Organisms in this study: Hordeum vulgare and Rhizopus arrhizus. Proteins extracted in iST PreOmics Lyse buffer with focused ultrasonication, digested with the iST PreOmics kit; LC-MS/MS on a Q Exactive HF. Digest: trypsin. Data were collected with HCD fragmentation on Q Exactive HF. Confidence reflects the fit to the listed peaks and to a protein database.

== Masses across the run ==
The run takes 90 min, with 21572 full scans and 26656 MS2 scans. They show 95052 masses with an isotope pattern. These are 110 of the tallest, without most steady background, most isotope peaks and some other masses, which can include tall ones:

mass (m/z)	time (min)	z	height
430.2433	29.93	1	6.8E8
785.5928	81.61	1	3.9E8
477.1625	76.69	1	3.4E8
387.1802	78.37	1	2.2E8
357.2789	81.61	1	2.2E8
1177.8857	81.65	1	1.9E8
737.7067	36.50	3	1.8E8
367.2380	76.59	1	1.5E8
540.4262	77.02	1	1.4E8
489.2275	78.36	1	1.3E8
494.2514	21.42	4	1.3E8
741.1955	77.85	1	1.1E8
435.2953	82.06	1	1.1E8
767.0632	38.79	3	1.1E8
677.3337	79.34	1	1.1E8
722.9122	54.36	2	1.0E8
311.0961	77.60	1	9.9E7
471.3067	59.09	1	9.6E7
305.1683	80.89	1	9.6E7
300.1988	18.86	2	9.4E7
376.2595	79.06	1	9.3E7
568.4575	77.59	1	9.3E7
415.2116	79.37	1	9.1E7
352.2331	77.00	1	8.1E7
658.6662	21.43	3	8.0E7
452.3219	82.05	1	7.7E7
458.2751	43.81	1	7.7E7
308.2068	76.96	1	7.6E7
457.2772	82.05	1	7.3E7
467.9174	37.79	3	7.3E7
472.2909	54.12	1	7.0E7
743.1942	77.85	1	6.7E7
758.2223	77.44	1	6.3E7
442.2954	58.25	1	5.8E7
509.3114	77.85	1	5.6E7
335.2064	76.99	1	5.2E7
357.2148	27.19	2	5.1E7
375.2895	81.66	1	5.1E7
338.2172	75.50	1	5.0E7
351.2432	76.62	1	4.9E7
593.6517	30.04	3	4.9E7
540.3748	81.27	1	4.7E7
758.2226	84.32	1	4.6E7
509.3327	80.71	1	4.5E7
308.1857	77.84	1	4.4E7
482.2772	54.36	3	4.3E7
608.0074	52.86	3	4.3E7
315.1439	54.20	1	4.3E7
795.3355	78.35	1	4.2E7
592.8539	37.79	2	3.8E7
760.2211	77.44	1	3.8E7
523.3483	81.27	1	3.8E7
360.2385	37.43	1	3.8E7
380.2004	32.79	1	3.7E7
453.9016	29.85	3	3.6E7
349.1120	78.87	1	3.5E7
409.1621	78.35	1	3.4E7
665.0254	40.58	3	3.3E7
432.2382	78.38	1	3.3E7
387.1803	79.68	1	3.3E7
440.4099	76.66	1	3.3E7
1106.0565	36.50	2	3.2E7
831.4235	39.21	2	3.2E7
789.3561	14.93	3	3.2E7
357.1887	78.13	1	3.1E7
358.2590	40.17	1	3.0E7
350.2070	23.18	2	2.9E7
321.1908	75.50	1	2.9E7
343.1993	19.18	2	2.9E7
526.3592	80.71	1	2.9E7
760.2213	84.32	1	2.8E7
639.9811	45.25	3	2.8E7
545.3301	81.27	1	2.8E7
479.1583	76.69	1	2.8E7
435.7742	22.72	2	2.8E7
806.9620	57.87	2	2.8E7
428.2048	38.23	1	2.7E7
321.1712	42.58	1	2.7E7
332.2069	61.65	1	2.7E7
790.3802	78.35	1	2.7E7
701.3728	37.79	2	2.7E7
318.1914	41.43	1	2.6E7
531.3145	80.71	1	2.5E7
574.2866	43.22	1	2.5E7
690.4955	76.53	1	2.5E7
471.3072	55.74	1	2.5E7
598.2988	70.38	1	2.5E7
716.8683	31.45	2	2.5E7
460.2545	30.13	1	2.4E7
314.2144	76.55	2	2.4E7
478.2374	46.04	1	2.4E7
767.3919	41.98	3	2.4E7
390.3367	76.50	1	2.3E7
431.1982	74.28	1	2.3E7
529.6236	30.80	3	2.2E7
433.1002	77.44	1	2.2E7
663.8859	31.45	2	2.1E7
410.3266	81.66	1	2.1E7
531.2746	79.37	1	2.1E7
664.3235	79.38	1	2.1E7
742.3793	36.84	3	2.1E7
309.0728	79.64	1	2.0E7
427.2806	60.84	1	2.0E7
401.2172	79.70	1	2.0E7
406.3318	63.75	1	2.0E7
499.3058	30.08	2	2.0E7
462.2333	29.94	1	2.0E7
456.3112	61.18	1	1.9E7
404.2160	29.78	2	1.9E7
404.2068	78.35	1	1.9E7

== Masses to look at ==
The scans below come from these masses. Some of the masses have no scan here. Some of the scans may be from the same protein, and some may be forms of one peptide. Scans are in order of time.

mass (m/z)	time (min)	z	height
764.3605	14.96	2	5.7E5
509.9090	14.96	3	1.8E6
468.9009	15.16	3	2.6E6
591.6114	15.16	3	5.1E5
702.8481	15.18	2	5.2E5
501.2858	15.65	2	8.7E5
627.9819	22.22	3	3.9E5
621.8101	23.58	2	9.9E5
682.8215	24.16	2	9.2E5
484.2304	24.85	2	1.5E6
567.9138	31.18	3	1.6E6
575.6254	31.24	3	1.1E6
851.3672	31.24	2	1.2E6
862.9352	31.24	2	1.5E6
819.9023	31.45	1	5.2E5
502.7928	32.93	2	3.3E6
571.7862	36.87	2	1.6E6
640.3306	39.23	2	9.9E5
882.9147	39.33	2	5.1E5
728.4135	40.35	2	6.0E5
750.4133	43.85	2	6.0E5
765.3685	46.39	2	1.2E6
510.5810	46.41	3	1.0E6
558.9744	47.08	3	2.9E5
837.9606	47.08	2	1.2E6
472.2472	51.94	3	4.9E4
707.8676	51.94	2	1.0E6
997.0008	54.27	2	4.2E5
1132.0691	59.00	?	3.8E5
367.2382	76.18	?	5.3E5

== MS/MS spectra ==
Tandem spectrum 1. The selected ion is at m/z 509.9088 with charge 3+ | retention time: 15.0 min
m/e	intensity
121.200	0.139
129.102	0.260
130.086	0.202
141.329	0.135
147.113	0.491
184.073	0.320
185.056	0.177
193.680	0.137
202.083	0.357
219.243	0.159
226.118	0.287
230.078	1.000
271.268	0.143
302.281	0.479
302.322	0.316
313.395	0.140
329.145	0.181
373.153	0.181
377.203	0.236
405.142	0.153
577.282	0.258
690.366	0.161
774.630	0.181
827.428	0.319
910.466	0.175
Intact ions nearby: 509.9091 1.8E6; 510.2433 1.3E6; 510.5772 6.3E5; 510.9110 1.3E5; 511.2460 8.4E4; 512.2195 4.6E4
Possible identities:
#1 NDVPQM[+15.9949]HIAETEK	0.99
Identified fragments:
- y1, 147.11
- y3, 377.20
- y5, 577.28
- y6, 690.37
- y7, 827.43
- b2, 230.08
- b3, 329.15
- y1-H2O, 129.10
- y1-NH3, 130.09
- y8-CH4SO, 910.47
- a2, 202.08
- int(PQ), 226.12
- int(PQM[+15.9949]), 373.15

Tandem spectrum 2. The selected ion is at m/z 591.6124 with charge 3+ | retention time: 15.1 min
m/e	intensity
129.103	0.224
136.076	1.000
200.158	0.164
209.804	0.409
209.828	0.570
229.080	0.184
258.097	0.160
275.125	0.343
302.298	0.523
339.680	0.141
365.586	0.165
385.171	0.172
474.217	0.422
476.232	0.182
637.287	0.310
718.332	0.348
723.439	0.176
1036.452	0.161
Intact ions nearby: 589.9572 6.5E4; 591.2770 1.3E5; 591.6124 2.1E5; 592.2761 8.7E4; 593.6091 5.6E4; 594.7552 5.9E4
Possible identities:
#1 HHQAYVNGFNQAEEK with an M+1 precursor	0.90
Identified fragments:
- y4, 476.23
- y6, 718.33
- y9, 1036.45
- b2, 275.13
- b4, 474.22
- b5, 637.29
- y1-H2O, 129.10
- b3-H2O, 385.17
- immonium Y, 136.08

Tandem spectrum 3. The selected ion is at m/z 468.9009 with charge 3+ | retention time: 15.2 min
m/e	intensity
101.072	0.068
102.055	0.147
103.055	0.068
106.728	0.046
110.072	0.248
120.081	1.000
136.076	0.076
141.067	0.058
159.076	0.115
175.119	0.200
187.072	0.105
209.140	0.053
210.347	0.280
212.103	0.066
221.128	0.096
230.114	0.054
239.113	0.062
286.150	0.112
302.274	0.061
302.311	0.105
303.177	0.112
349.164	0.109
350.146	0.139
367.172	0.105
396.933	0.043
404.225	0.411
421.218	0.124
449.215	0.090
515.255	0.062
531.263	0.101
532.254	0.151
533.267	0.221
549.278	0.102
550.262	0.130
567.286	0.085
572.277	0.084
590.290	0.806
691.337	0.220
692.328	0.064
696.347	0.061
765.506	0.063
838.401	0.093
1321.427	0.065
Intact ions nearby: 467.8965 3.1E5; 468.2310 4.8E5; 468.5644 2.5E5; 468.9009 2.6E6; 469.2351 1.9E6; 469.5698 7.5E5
Possible identities:
#1 QTHVTFTGETQR	0.99
Identified fragments:
- y1, 175.12
- y2, 303.18
- y3, 404.23
- y4, 533.27
- y5, 590.29
- y6, 691.34
- y7, 838.40
- b2, 230.11
- b3, 367.17
- b5, 567.29
- y2-NH3, 286.15
- y4-H2O, 515.26
- y5-H2O, 572.28
- b2-H2O, 212.10
- b3-H2O, 349.16
- b3-NH3, 350.15
- b4-NH3, 449.22
- b5-H2O, 549.28
- b5-NH3, 550.26
- b6-H2O, 696.35
- a1, 101.07
- int(TG-H2O), 141.07
- int(TG), 159.08
- int(GE), 187.07
- int(TH), 239.11
- immonium E, 102.06
- immonium H, 110.07
- immonium F, 120.08

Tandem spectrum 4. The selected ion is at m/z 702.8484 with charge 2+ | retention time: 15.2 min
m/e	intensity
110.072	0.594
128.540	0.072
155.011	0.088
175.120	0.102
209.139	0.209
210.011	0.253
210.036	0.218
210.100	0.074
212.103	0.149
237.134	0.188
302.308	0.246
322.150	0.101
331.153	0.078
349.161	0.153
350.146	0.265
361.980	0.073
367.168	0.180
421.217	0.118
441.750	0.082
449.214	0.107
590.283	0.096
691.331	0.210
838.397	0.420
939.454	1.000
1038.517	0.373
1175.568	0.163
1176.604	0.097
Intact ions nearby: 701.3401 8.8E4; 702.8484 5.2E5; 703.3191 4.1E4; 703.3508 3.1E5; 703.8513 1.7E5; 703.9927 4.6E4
The same neutral mass as scan 3, in a different charge state and at about the same time. The peaks in common include that scan's b3, y1, y5, y6 and y7.
Possible identities:
#1 QTHVTFTGETQR	0.99
Identified fragments:
- y1, 175.12
- y5, 590.28
- y6, 691.33
- y7, 838.40
- y8, 939.45
- y9, 1038.52
- y10, 1175.57
- b3, 367.17
- b2-H2O, 212.10
- b3-H2O, 349.16
- b3-NH3, 350.15
- b4-NH3, 449.21
- int(HV-CO), 209.14
- int(HV), 237.13
- immonium H, 110.07

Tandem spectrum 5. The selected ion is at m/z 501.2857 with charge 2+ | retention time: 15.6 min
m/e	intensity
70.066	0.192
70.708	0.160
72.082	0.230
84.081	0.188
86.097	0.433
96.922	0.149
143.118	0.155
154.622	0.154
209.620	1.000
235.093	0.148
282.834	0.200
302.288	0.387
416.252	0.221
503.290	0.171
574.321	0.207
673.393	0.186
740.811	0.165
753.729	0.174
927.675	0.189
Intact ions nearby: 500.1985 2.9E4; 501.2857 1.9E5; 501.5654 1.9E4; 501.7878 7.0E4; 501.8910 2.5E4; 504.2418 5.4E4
Possible identities:
#1 GTGIVASPTAK	0.90
Identified fragments:
- y4, 416.25
- y5, 503.29
- y6, 574.32
- y7, 673.39
- immonium P, 70.07
- immonium V, 72.08
- immonium K-NH3, 84.08
- immonium L/I, 86.10

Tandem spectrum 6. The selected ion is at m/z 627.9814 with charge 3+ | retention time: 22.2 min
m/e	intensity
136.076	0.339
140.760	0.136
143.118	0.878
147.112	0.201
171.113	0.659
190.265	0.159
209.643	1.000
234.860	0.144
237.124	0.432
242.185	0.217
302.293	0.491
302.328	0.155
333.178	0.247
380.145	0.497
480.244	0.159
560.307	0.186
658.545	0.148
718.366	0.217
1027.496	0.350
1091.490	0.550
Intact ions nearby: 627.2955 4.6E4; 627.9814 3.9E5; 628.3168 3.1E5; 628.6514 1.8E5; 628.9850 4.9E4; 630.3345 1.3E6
Possible identities:
#1 VATYDLKPEM[+15.9949]SAAGVADK	0.90
Identified fragments:
- y1, 147.11
- y3, 333.18
- y6, 560.31
- y8, 718.37
- y11, 1091.49
- b2, 171.11
- a2, 143.12
- int(LK), 242.19
- int(TYD), 380.15
- immonium Y, 136.08

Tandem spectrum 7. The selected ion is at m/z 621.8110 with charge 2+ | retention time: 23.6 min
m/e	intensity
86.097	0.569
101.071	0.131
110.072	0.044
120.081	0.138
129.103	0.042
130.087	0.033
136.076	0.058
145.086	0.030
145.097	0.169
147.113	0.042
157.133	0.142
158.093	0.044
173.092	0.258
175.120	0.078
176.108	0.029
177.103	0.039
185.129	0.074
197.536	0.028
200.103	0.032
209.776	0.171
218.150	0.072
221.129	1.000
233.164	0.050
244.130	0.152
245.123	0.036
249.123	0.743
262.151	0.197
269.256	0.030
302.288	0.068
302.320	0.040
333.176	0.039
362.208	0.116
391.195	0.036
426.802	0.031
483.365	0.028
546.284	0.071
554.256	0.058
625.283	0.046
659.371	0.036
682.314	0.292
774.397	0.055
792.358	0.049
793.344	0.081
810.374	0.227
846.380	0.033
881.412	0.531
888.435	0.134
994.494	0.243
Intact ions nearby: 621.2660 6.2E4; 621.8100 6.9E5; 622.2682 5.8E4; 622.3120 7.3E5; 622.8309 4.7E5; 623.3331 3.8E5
Possible identities:
#1 TFIAQGAYESR	0.99
Identified fragments:
- y1, 175.12
- y2, 262.15
- y3, 391.20
- y4, 554.26
- y6, 682.31
- y7, 810.37
- y8, 881.41
- y9, 994.49
- b2, 249.12
- b3, 362.21
- y1-NH3, 158.09
- y2-NH3, 245.12
- y7-H2O, 792.36
- y7-NH3, 793.34
- a2, 221.13
- int(IA-CO), 157.13
- int(IA), 185.13
- int(AQ), 200.10
- immonium L/I, 86.10
- immonium Q, 101.07
- immonium F, 120.08
- immonium Y, 136.08

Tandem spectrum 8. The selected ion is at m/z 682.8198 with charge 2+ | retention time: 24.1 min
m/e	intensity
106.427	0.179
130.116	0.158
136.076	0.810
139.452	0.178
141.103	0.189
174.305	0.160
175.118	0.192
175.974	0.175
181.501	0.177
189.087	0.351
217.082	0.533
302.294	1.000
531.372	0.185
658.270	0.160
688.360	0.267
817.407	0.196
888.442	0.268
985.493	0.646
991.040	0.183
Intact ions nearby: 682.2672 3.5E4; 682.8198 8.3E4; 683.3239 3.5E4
Possible identities:
#1 SEYPAEAAEIER	0.99
Identified fragments:
- y1, 175.12
- y6, 688.36
- y7, 817.41
- y8, 888.44
- y9, 985.49
- b2, 217.08
- a2, 189.09
- immonium Y, 136.08

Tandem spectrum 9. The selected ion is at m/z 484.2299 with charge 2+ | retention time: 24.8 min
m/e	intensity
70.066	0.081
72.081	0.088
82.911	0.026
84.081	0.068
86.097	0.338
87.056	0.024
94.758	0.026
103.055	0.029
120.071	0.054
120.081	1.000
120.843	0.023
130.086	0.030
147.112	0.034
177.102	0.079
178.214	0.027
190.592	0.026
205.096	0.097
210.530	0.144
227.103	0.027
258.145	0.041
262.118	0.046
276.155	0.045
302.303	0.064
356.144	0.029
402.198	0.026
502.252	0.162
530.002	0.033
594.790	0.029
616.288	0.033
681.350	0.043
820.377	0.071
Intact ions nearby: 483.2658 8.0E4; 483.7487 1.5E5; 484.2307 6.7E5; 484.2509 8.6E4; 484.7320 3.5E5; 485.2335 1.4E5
Possible identities:
#1 FGFNPEEK	0.99
Identified fragments:
- y1, 147.11
- y2, 276.16
- y4, 502.25
- y5, 616.29
- y7, 820.38
- b2, 205.10
- y1-NH3, 130.09
- y2-H2O, 258.15
- a2, 177.10
- int(PE), 227.10
- int(FN), 262.12
- int(PEE), 356.14
- immonium P, 70.07
- immonium K-NH3, 84.08
- immonium N, 87.06
- immonium F, 120.08

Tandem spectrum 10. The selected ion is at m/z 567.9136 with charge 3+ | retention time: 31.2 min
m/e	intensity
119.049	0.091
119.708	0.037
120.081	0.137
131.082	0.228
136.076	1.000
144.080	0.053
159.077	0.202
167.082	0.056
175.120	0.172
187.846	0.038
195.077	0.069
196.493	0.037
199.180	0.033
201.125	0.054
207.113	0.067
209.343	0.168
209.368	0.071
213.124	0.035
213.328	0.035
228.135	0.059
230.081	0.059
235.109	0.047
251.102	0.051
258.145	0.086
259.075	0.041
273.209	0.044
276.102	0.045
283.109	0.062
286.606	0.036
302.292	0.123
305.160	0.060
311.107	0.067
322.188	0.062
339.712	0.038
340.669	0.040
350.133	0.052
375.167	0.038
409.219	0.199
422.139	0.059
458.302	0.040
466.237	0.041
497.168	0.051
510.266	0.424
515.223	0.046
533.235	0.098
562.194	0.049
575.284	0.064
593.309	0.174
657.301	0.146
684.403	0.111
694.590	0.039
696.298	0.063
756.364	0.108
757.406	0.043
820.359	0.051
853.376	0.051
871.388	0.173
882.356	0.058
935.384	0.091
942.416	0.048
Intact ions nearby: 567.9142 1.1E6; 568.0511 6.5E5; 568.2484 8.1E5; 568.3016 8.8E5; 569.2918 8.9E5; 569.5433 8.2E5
Possible identities:
#1 SAVQM[+15.9949]YADYM[+15.9949]TSFR	0.99
Identified fragments:
- y1, 175.12
- y2, 322.19
- y3, 409.22
- y4, 510.27
- y5, 657.30
- y6, 820.36
- y7, 935.38
- b2, 159.08
- b3, 258.15
- b5, 533.24
- b6, 696.30
- b8, 882.36
- y2-NH3, 305.16
- y6-CH4SO, 756.36
- y7-CH4SO, 871.39
- b5-H2O, 515.22
- a2, 131.08
- int(YA-CO), 207.11
- int(VQ), 228.14
- int(YA), 235.11
- int(QM[+15.9949]), 276.10
- int(M[+15.9949]Y-CO), 283.11
- int(M[+15.9949]Y), 311.11
- int(YAD), 350.13
- int(VQM[+15.9949]), 375.17
- int(M[+15.9949]YAD), 497.17
- immonium F, 120.08
- immonium Y, 136.08

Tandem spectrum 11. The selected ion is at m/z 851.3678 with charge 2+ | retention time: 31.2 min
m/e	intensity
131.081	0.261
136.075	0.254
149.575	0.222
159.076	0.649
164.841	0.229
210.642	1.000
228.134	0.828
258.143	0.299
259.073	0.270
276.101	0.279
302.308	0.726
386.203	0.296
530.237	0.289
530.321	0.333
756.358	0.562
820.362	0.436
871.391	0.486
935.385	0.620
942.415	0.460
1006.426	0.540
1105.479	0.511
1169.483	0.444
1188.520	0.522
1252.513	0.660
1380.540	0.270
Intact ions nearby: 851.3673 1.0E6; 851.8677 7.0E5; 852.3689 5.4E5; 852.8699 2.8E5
Same neutral mass as scan 10, at another charge and at about the same time. The peaks in common include scan 10's b2, b3, y6 and y7.
Possible identities:
#1 SAVQM[+15.9949]YADYM[+15.9949]TSFR	0.99
Identified fragments:
- y6, 820.36
- y7, 935.39
- y8, 1006.43
- y9, 1169.48
- b2, 159.08
- b3, 258.14
- b4, 386.20
- b12, 1380.54
- y7-CH4SO, 871.39
- a2, 131.08
- immonium Y, 136.08

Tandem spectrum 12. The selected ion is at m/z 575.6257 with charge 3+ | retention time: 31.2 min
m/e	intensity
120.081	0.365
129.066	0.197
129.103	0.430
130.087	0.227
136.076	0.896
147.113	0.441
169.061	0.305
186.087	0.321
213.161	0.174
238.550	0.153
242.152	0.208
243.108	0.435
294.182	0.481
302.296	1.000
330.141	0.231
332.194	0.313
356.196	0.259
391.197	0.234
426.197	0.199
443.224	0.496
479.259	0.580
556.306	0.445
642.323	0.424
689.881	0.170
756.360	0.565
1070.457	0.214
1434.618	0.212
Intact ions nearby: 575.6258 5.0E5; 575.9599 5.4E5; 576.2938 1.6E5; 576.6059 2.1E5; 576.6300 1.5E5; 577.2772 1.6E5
Possible identities:
#1 LSNQLVEGQNYANFK	0.99
Identified fragments:
- y1, 147.11
- y2, 294.18
- y4, 479.26
- y5, 642.32
- y6, 756.36
- b4, 443.22
- b5, 556.31
- y1-H2O, 129.10
- y1-NH3, 130.09
- y3-NH3, 391.20
- b4-NH3, 426.20
- int(GQ), 186.09
- int(LV), 213.16
- int(NQ), 243.11
- int(SNQ), 330.14
- immonium F, 120.08
- immonium Y, 136.08

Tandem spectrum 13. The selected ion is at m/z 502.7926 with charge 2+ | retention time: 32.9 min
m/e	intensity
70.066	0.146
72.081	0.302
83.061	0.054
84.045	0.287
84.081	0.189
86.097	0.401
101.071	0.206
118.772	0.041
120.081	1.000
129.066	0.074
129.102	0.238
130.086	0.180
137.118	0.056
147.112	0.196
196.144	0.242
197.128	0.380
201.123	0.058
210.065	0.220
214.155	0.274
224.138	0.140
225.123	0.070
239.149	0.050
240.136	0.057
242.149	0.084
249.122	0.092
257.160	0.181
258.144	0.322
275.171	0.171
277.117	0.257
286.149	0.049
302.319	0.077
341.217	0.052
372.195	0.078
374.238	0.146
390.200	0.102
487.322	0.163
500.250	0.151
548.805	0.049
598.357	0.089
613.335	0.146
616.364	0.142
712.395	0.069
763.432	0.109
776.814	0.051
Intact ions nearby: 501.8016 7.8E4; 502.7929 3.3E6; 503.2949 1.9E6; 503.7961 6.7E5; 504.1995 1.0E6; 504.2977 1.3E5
Possible identities:
#1 QLFELVQK	0.99
Identified fragments:
- y1, 147.11
- y2, 275.17
- y3, 374.24
- y4, 487.32
- y5, 616.36
- y6, 763.43
- b2, 242.15
- y1-H2O, 129.10
- y1-NH3, 130.09
- y2-H2O, 257.16
- y2-NH3, 258.14
- y5-H2O, 598.36
- b2-H2O, 224.14
- b2-NH3, 225.12
- b4-H2O, 500.25
- b5-H2O, 613.34
- b6-H2O, 712.40
- a1, 101.07
- a2, 214.16
- int(FE-CO), 249.12
- int(FE), 277.12
- int(LVQ), 341.22
- int(LFE), 390.20
- immonium V, 72.08
- immonium E-H2O, 84.05
- immonium K-NH3, 84.08
- immonium L/I, 86.10
- immonium F, 120.08

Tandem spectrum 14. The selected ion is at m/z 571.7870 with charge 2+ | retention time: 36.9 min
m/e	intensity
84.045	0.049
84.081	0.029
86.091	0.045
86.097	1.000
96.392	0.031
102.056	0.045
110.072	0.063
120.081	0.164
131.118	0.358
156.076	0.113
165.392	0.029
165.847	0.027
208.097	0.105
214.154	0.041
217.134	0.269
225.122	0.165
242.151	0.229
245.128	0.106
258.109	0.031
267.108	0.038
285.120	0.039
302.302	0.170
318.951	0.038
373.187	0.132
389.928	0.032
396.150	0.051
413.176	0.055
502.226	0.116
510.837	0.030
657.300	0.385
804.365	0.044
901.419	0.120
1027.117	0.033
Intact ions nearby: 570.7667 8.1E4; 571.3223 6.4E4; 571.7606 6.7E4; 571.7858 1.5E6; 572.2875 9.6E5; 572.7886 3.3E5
Possible identities:
#1 LQPFPFQEH	0.99
Identified fragments:
- y1, 156.08
- y2, 285.12
- y3, 413.18
- y5, 657.30
- y6, 804.37
- y7, 901.42
- b2, 242.15
- y2-H2O, 267.11
- y3-NH3, 396.15
- b2-NH3, 225.12
- a2, 214.15
- int(PF-CO), 217.13
- int(PF), 245.13
- int(QE), 258.11
- int(QPF), 373.19
- int(PFQE), 502.23
- immonium E-H2O, 84.05
- immonium L/I, 86.10
- immonium E, 102.06
- immonium H, 110.07
- immonium F, 120.08

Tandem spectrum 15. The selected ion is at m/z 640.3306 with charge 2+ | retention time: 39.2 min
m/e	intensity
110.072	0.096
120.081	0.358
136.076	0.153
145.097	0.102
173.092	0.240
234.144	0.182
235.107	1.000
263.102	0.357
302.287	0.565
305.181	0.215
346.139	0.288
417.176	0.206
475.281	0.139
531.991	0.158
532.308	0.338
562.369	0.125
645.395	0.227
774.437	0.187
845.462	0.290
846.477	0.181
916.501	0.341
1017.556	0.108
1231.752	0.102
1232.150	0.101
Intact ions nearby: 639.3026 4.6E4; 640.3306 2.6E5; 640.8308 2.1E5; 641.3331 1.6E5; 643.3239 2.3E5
Possible identities:
#1 DFTAAELGGLASK	0.99
Identified fragments:
- y2, 234.14
- y3, 305.18
- y5, 475.28
- y6, 532.31
- y7, 645.40
- y8, 774.44
- y9, 845.46
- y10, 916.50
- y11, 1017.56
- b2, 263.10
- b3-H2O, 346.14
- b4-H2O, 417.18
- a2, 235.11
- int(TA-CO), 145.10
- int(TA), 173.09
- immonium F, 120.08

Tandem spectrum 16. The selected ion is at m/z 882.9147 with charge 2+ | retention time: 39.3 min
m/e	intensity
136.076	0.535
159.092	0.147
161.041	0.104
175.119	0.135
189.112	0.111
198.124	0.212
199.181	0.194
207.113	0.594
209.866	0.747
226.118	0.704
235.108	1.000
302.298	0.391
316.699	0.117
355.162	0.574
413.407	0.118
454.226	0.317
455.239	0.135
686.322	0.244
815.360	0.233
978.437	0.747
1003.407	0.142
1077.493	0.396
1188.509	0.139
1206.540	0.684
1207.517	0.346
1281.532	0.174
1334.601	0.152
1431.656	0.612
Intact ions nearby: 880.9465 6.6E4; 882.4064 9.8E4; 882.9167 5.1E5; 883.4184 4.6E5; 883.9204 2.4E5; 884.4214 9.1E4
Possible identities:
#1 YAVPQEVYEYYNAR	0.99
Identified fragments:
- y1, 175.12
- y5, 686.32
- y6, 815.36
- y7, 978.44
- y8, 1077.49
- y9, 1206.54
- y10, 1334.60
- y11, 1431.66
- b2, 235.11
- a2, 207.11
- int(PQ-CO), 198.12
- int(PQ), 226.12
- int(PQE), 355.16
- int(VPQE), 454.23
- immonium Y, 136.08

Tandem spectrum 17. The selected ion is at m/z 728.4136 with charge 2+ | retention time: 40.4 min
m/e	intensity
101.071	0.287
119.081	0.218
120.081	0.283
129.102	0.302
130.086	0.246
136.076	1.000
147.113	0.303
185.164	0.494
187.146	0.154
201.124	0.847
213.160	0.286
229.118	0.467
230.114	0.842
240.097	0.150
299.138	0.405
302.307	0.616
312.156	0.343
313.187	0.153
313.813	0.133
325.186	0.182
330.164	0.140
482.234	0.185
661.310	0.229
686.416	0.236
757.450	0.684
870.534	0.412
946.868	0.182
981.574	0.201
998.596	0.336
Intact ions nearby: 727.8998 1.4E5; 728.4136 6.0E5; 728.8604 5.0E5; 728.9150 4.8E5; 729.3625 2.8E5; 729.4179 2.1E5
Possible identities:
#1 DLTQQIALQNALK	0.99
Identified fragments:
- y1, 147.11
- y6, 686.42
- y7, 757.45
- y8, 870.53
- y9, 998.60
- b2, 229.12
- b3, 330.16
- y1-H2O, 129.10
- y1-NH3, 130.09
- y9-NH3, 981.57
- b3-H2O, 312.16
- a2, 201.12
- int(TQ), 230.11
- int(QIA), 313.19
- immonium Q, 101.07

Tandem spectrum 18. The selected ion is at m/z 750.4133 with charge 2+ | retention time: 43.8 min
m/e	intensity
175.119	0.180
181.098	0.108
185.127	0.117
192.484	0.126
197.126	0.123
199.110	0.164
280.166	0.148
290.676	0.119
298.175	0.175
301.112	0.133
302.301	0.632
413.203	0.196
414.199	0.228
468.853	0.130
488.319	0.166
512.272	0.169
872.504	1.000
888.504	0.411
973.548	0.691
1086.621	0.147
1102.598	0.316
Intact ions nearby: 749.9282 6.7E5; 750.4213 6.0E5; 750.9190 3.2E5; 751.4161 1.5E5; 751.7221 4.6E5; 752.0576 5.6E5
Possible identities:
#1 IADNITPWTTIVR	0.99
Identified fragments:
- y1, 175.12
- y4, 488.32
- y7, 872.50
- y8, 973.55
- b2, 185.13
- b4, 414.20
- int(TP-H2O), 181.10
- int(TP), 199.11
- int(ADN), 301.11

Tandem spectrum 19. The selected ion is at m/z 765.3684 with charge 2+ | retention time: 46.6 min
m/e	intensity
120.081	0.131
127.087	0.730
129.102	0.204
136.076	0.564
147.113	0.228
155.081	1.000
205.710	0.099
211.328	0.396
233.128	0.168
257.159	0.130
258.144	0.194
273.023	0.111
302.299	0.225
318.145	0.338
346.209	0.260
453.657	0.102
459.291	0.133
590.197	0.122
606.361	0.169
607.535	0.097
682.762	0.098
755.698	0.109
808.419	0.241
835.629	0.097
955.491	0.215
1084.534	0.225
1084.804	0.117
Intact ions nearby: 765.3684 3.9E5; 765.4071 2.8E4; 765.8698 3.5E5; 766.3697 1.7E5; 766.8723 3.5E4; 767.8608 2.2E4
Possible identities:
#1 GPYQEFSDFLAQK	0.99
Identified fragments:
- y1, 147.11
- y3, 346.21
- y4, 459.29
- y5, 606.36
- y7, 808.42
- y8, 955.49
- y9, 1084.53
- b2, 155.08
- b3, 318.15
- y1-H2O, 129.10
- y2-H2O, 257.16
- y2-NH3, 258.14
- a2, 127.09
- immonium F, 120.08
- immonium Y, 136.08

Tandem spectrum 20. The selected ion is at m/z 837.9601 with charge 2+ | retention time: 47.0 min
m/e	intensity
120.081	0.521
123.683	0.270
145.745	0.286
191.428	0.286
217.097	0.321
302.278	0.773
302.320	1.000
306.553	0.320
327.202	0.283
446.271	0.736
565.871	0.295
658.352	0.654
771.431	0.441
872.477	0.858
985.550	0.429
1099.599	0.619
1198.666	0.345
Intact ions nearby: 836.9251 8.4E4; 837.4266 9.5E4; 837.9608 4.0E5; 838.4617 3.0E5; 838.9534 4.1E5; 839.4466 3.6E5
Possible identities:
#1 FSEIVNLTLPDGTIR	0.99
Identified fragments:
- y4, 446.27
- y6, 658.35
- y7, 771.43
- y8, 872.48
- y9, 985.55
- y10, 1099.60
- y11, 1198.67
- b2-H2O, 217.10
- int(IVN), 327.20
- immonium F, 120.08

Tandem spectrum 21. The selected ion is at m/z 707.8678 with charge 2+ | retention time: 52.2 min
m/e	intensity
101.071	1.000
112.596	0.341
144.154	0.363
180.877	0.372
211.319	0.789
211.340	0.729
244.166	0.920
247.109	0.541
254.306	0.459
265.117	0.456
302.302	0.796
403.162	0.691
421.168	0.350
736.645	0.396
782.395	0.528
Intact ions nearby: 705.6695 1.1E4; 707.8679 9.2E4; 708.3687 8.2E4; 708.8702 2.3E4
Possible identities:
#1 EYQIVDYFLPK	0.90
Identified fragments:
- y2, 244.17
- y6, 782.40
- b3, 421.17
- b3-H2O, 403.16
- a2, 265.12
- immonium Q, 101.07

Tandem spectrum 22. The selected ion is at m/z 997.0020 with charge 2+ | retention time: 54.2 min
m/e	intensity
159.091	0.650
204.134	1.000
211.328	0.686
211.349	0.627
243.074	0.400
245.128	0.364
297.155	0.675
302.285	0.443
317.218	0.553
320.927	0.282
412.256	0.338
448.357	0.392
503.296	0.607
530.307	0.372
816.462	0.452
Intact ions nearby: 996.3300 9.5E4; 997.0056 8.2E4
Possible identities:
#1 VAFPAQSM[+15.9949]DNVLAEWLGK with an M+1 precursor	0.60
Identified fragments:
- y2, 204.13
- y3, 317.22
- y4, 503.30
- y7, 816.46
- int(FP), 245.13
- int(PAQ), 297.16
- immonium W, 159.09

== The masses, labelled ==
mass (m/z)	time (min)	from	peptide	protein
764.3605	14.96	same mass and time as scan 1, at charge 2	NDVPQM[+15.9949]HIAETEK	2,3-bisphosphoglycerate-independent phosphoglycerate mutase (A0A9P6YPM2)
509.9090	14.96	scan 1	NDVPQM[+15.9949]HIAETEK	2,3-bisphosphoglycerate-independent phosphoglycerate mutase (A0A9P6YPM2)
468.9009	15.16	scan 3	QTHVTFTGETQR	Vacuolar proton pump subunit B (A0A9P7BSX9)
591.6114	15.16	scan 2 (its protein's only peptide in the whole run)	HHQAYVNGFNQAEEK with an M+1 precursor	Superoxide dismutase (A0A9P7C8W1) (rests on one peptide)
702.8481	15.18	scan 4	QTHVTFTGETQR	Vacuolar proton pump subunit B (A0A9P7BSX9)
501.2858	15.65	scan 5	GTGIVASPTAK	Small ribosomal subunit protein uS5 (A0A9P6XIP5)
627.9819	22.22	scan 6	VATYDLKPEM[+15.9949]SAAGVADK	2,3-bisphosphoglycerate-independent phosphoglycerate mutase (A0A9P6YPM2)
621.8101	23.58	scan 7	TFIAQGAYESR	Vacuolar proton pump subunit B (A0A9P7BSX9)
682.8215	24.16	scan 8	SEYPAEAAEIER	transketolase (A0A9P6YIF6)
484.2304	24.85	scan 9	FGFNPEEK	transketolase (A0A9P6YIF6)
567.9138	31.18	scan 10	SAVQM[+15.9949]YADYM[+15.9949]TSFR	BMY1
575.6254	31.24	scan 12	LSNQLVEGQNYANFK	a variant or close relative of BMY1
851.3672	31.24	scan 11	SAVQM[+15.9949]YADYM[+15.9949]TSFR	BMY1
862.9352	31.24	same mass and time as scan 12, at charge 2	LSNQLVEGQNYANFK	a variant or close relative of BMY1
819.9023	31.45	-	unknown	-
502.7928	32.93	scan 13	QLFELVQK	BMY1
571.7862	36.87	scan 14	LQPFPFQEH	BMY1
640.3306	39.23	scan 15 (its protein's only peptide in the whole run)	DFTAAELGGLASK	Uncharacterized protein (A0A9P7C6W8) (rests on one peptide)
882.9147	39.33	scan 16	YAVPQEVYEYYNAR	transketolase (A0A9P6YIF6)
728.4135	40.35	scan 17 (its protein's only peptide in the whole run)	DLTQQIALQNALK	Superoxide dismutase (A0A9P7C8W1) (rests on one peptide)
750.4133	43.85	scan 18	IADNITPWTTIVR	V-type proton ATPase subunit a (A0A9P7BPY1)
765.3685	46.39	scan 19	GPYQEFSDFLAQK	Small ribosomal subunit protein uS5 (A0A9P6XIP5)
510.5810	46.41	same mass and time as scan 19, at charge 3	GPYQEFSDFLAQK	Small ribosomal subunit protein uS5 (A0A9P6XIP5)
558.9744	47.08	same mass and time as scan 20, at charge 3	FSEIVNLTLPDGTIR	Vacuolar proton pump subunit B (A0A9P7BSX9)
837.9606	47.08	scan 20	FSEIVNLTLPDGTIR	Vacuolar proton pump subunit B (A0A9P7BSX9)
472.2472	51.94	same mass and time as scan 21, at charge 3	EYQIVDYFLPK	Small ribosomal subunit protein uS5 (A0A9P6XIP5)
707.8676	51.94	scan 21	EYQIVDYFLPK	Small ribosomal subunit protein uS5 (A0A9P6XIP5)
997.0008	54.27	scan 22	VAFPAQSM[+15.9949]DNVLAEWLGK with an M+1 precursor (uncertain)	2,3-bisphosphoglycerate-independent phosphoglycerate mutase (A0A9P6YPM2), if the peptide is right
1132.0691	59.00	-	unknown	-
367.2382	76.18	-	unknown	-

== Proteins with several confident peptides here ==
- Scans 1 and 6: 2 peptides of 2,3-bisphosphoglycerate-independent phosphoglycerate mutase (G6F51_000724, A0A9P6YPM2). These scans cover residues 330-342 and 371-388 of its 521 residues. Scan 22 may belong here too.
- Scans 2 and 17: 2 peptides of Superoxide dismutase (G6F51_008290, A0A9P7C8W1). These scans cover residues 57-71 and 80-92 of its 224 residues.
- Scans 3, 4, 7 and 20: 3 peptides of Vacuolar proton pump subunit B (G6F51_008970, A0A9P7BSX9). These scans cover residues 51-65, 92-103 and 447-457 of its 512 residues.
- Scans 5, 19 and 21: 3 peptides of Small ribosomal subunit protein uS5 (G6F64_001348, A0A9P6XIP5). These scans cover residues 74-84, 184-194 and 247-259 of its 262 residues.
- Scans 8, 9 and 16: 3 peptides of transketolase (G6F51_003477, A0A9P6YIF6). These scans cover residues 279-300 and 320-331 of its 678 residues.
- Scans 10, 11, 12, 13 and 14: 4 peptides of Beta-amylase (BMY1, P16098, Hordeum vulgare) or of its close relatives.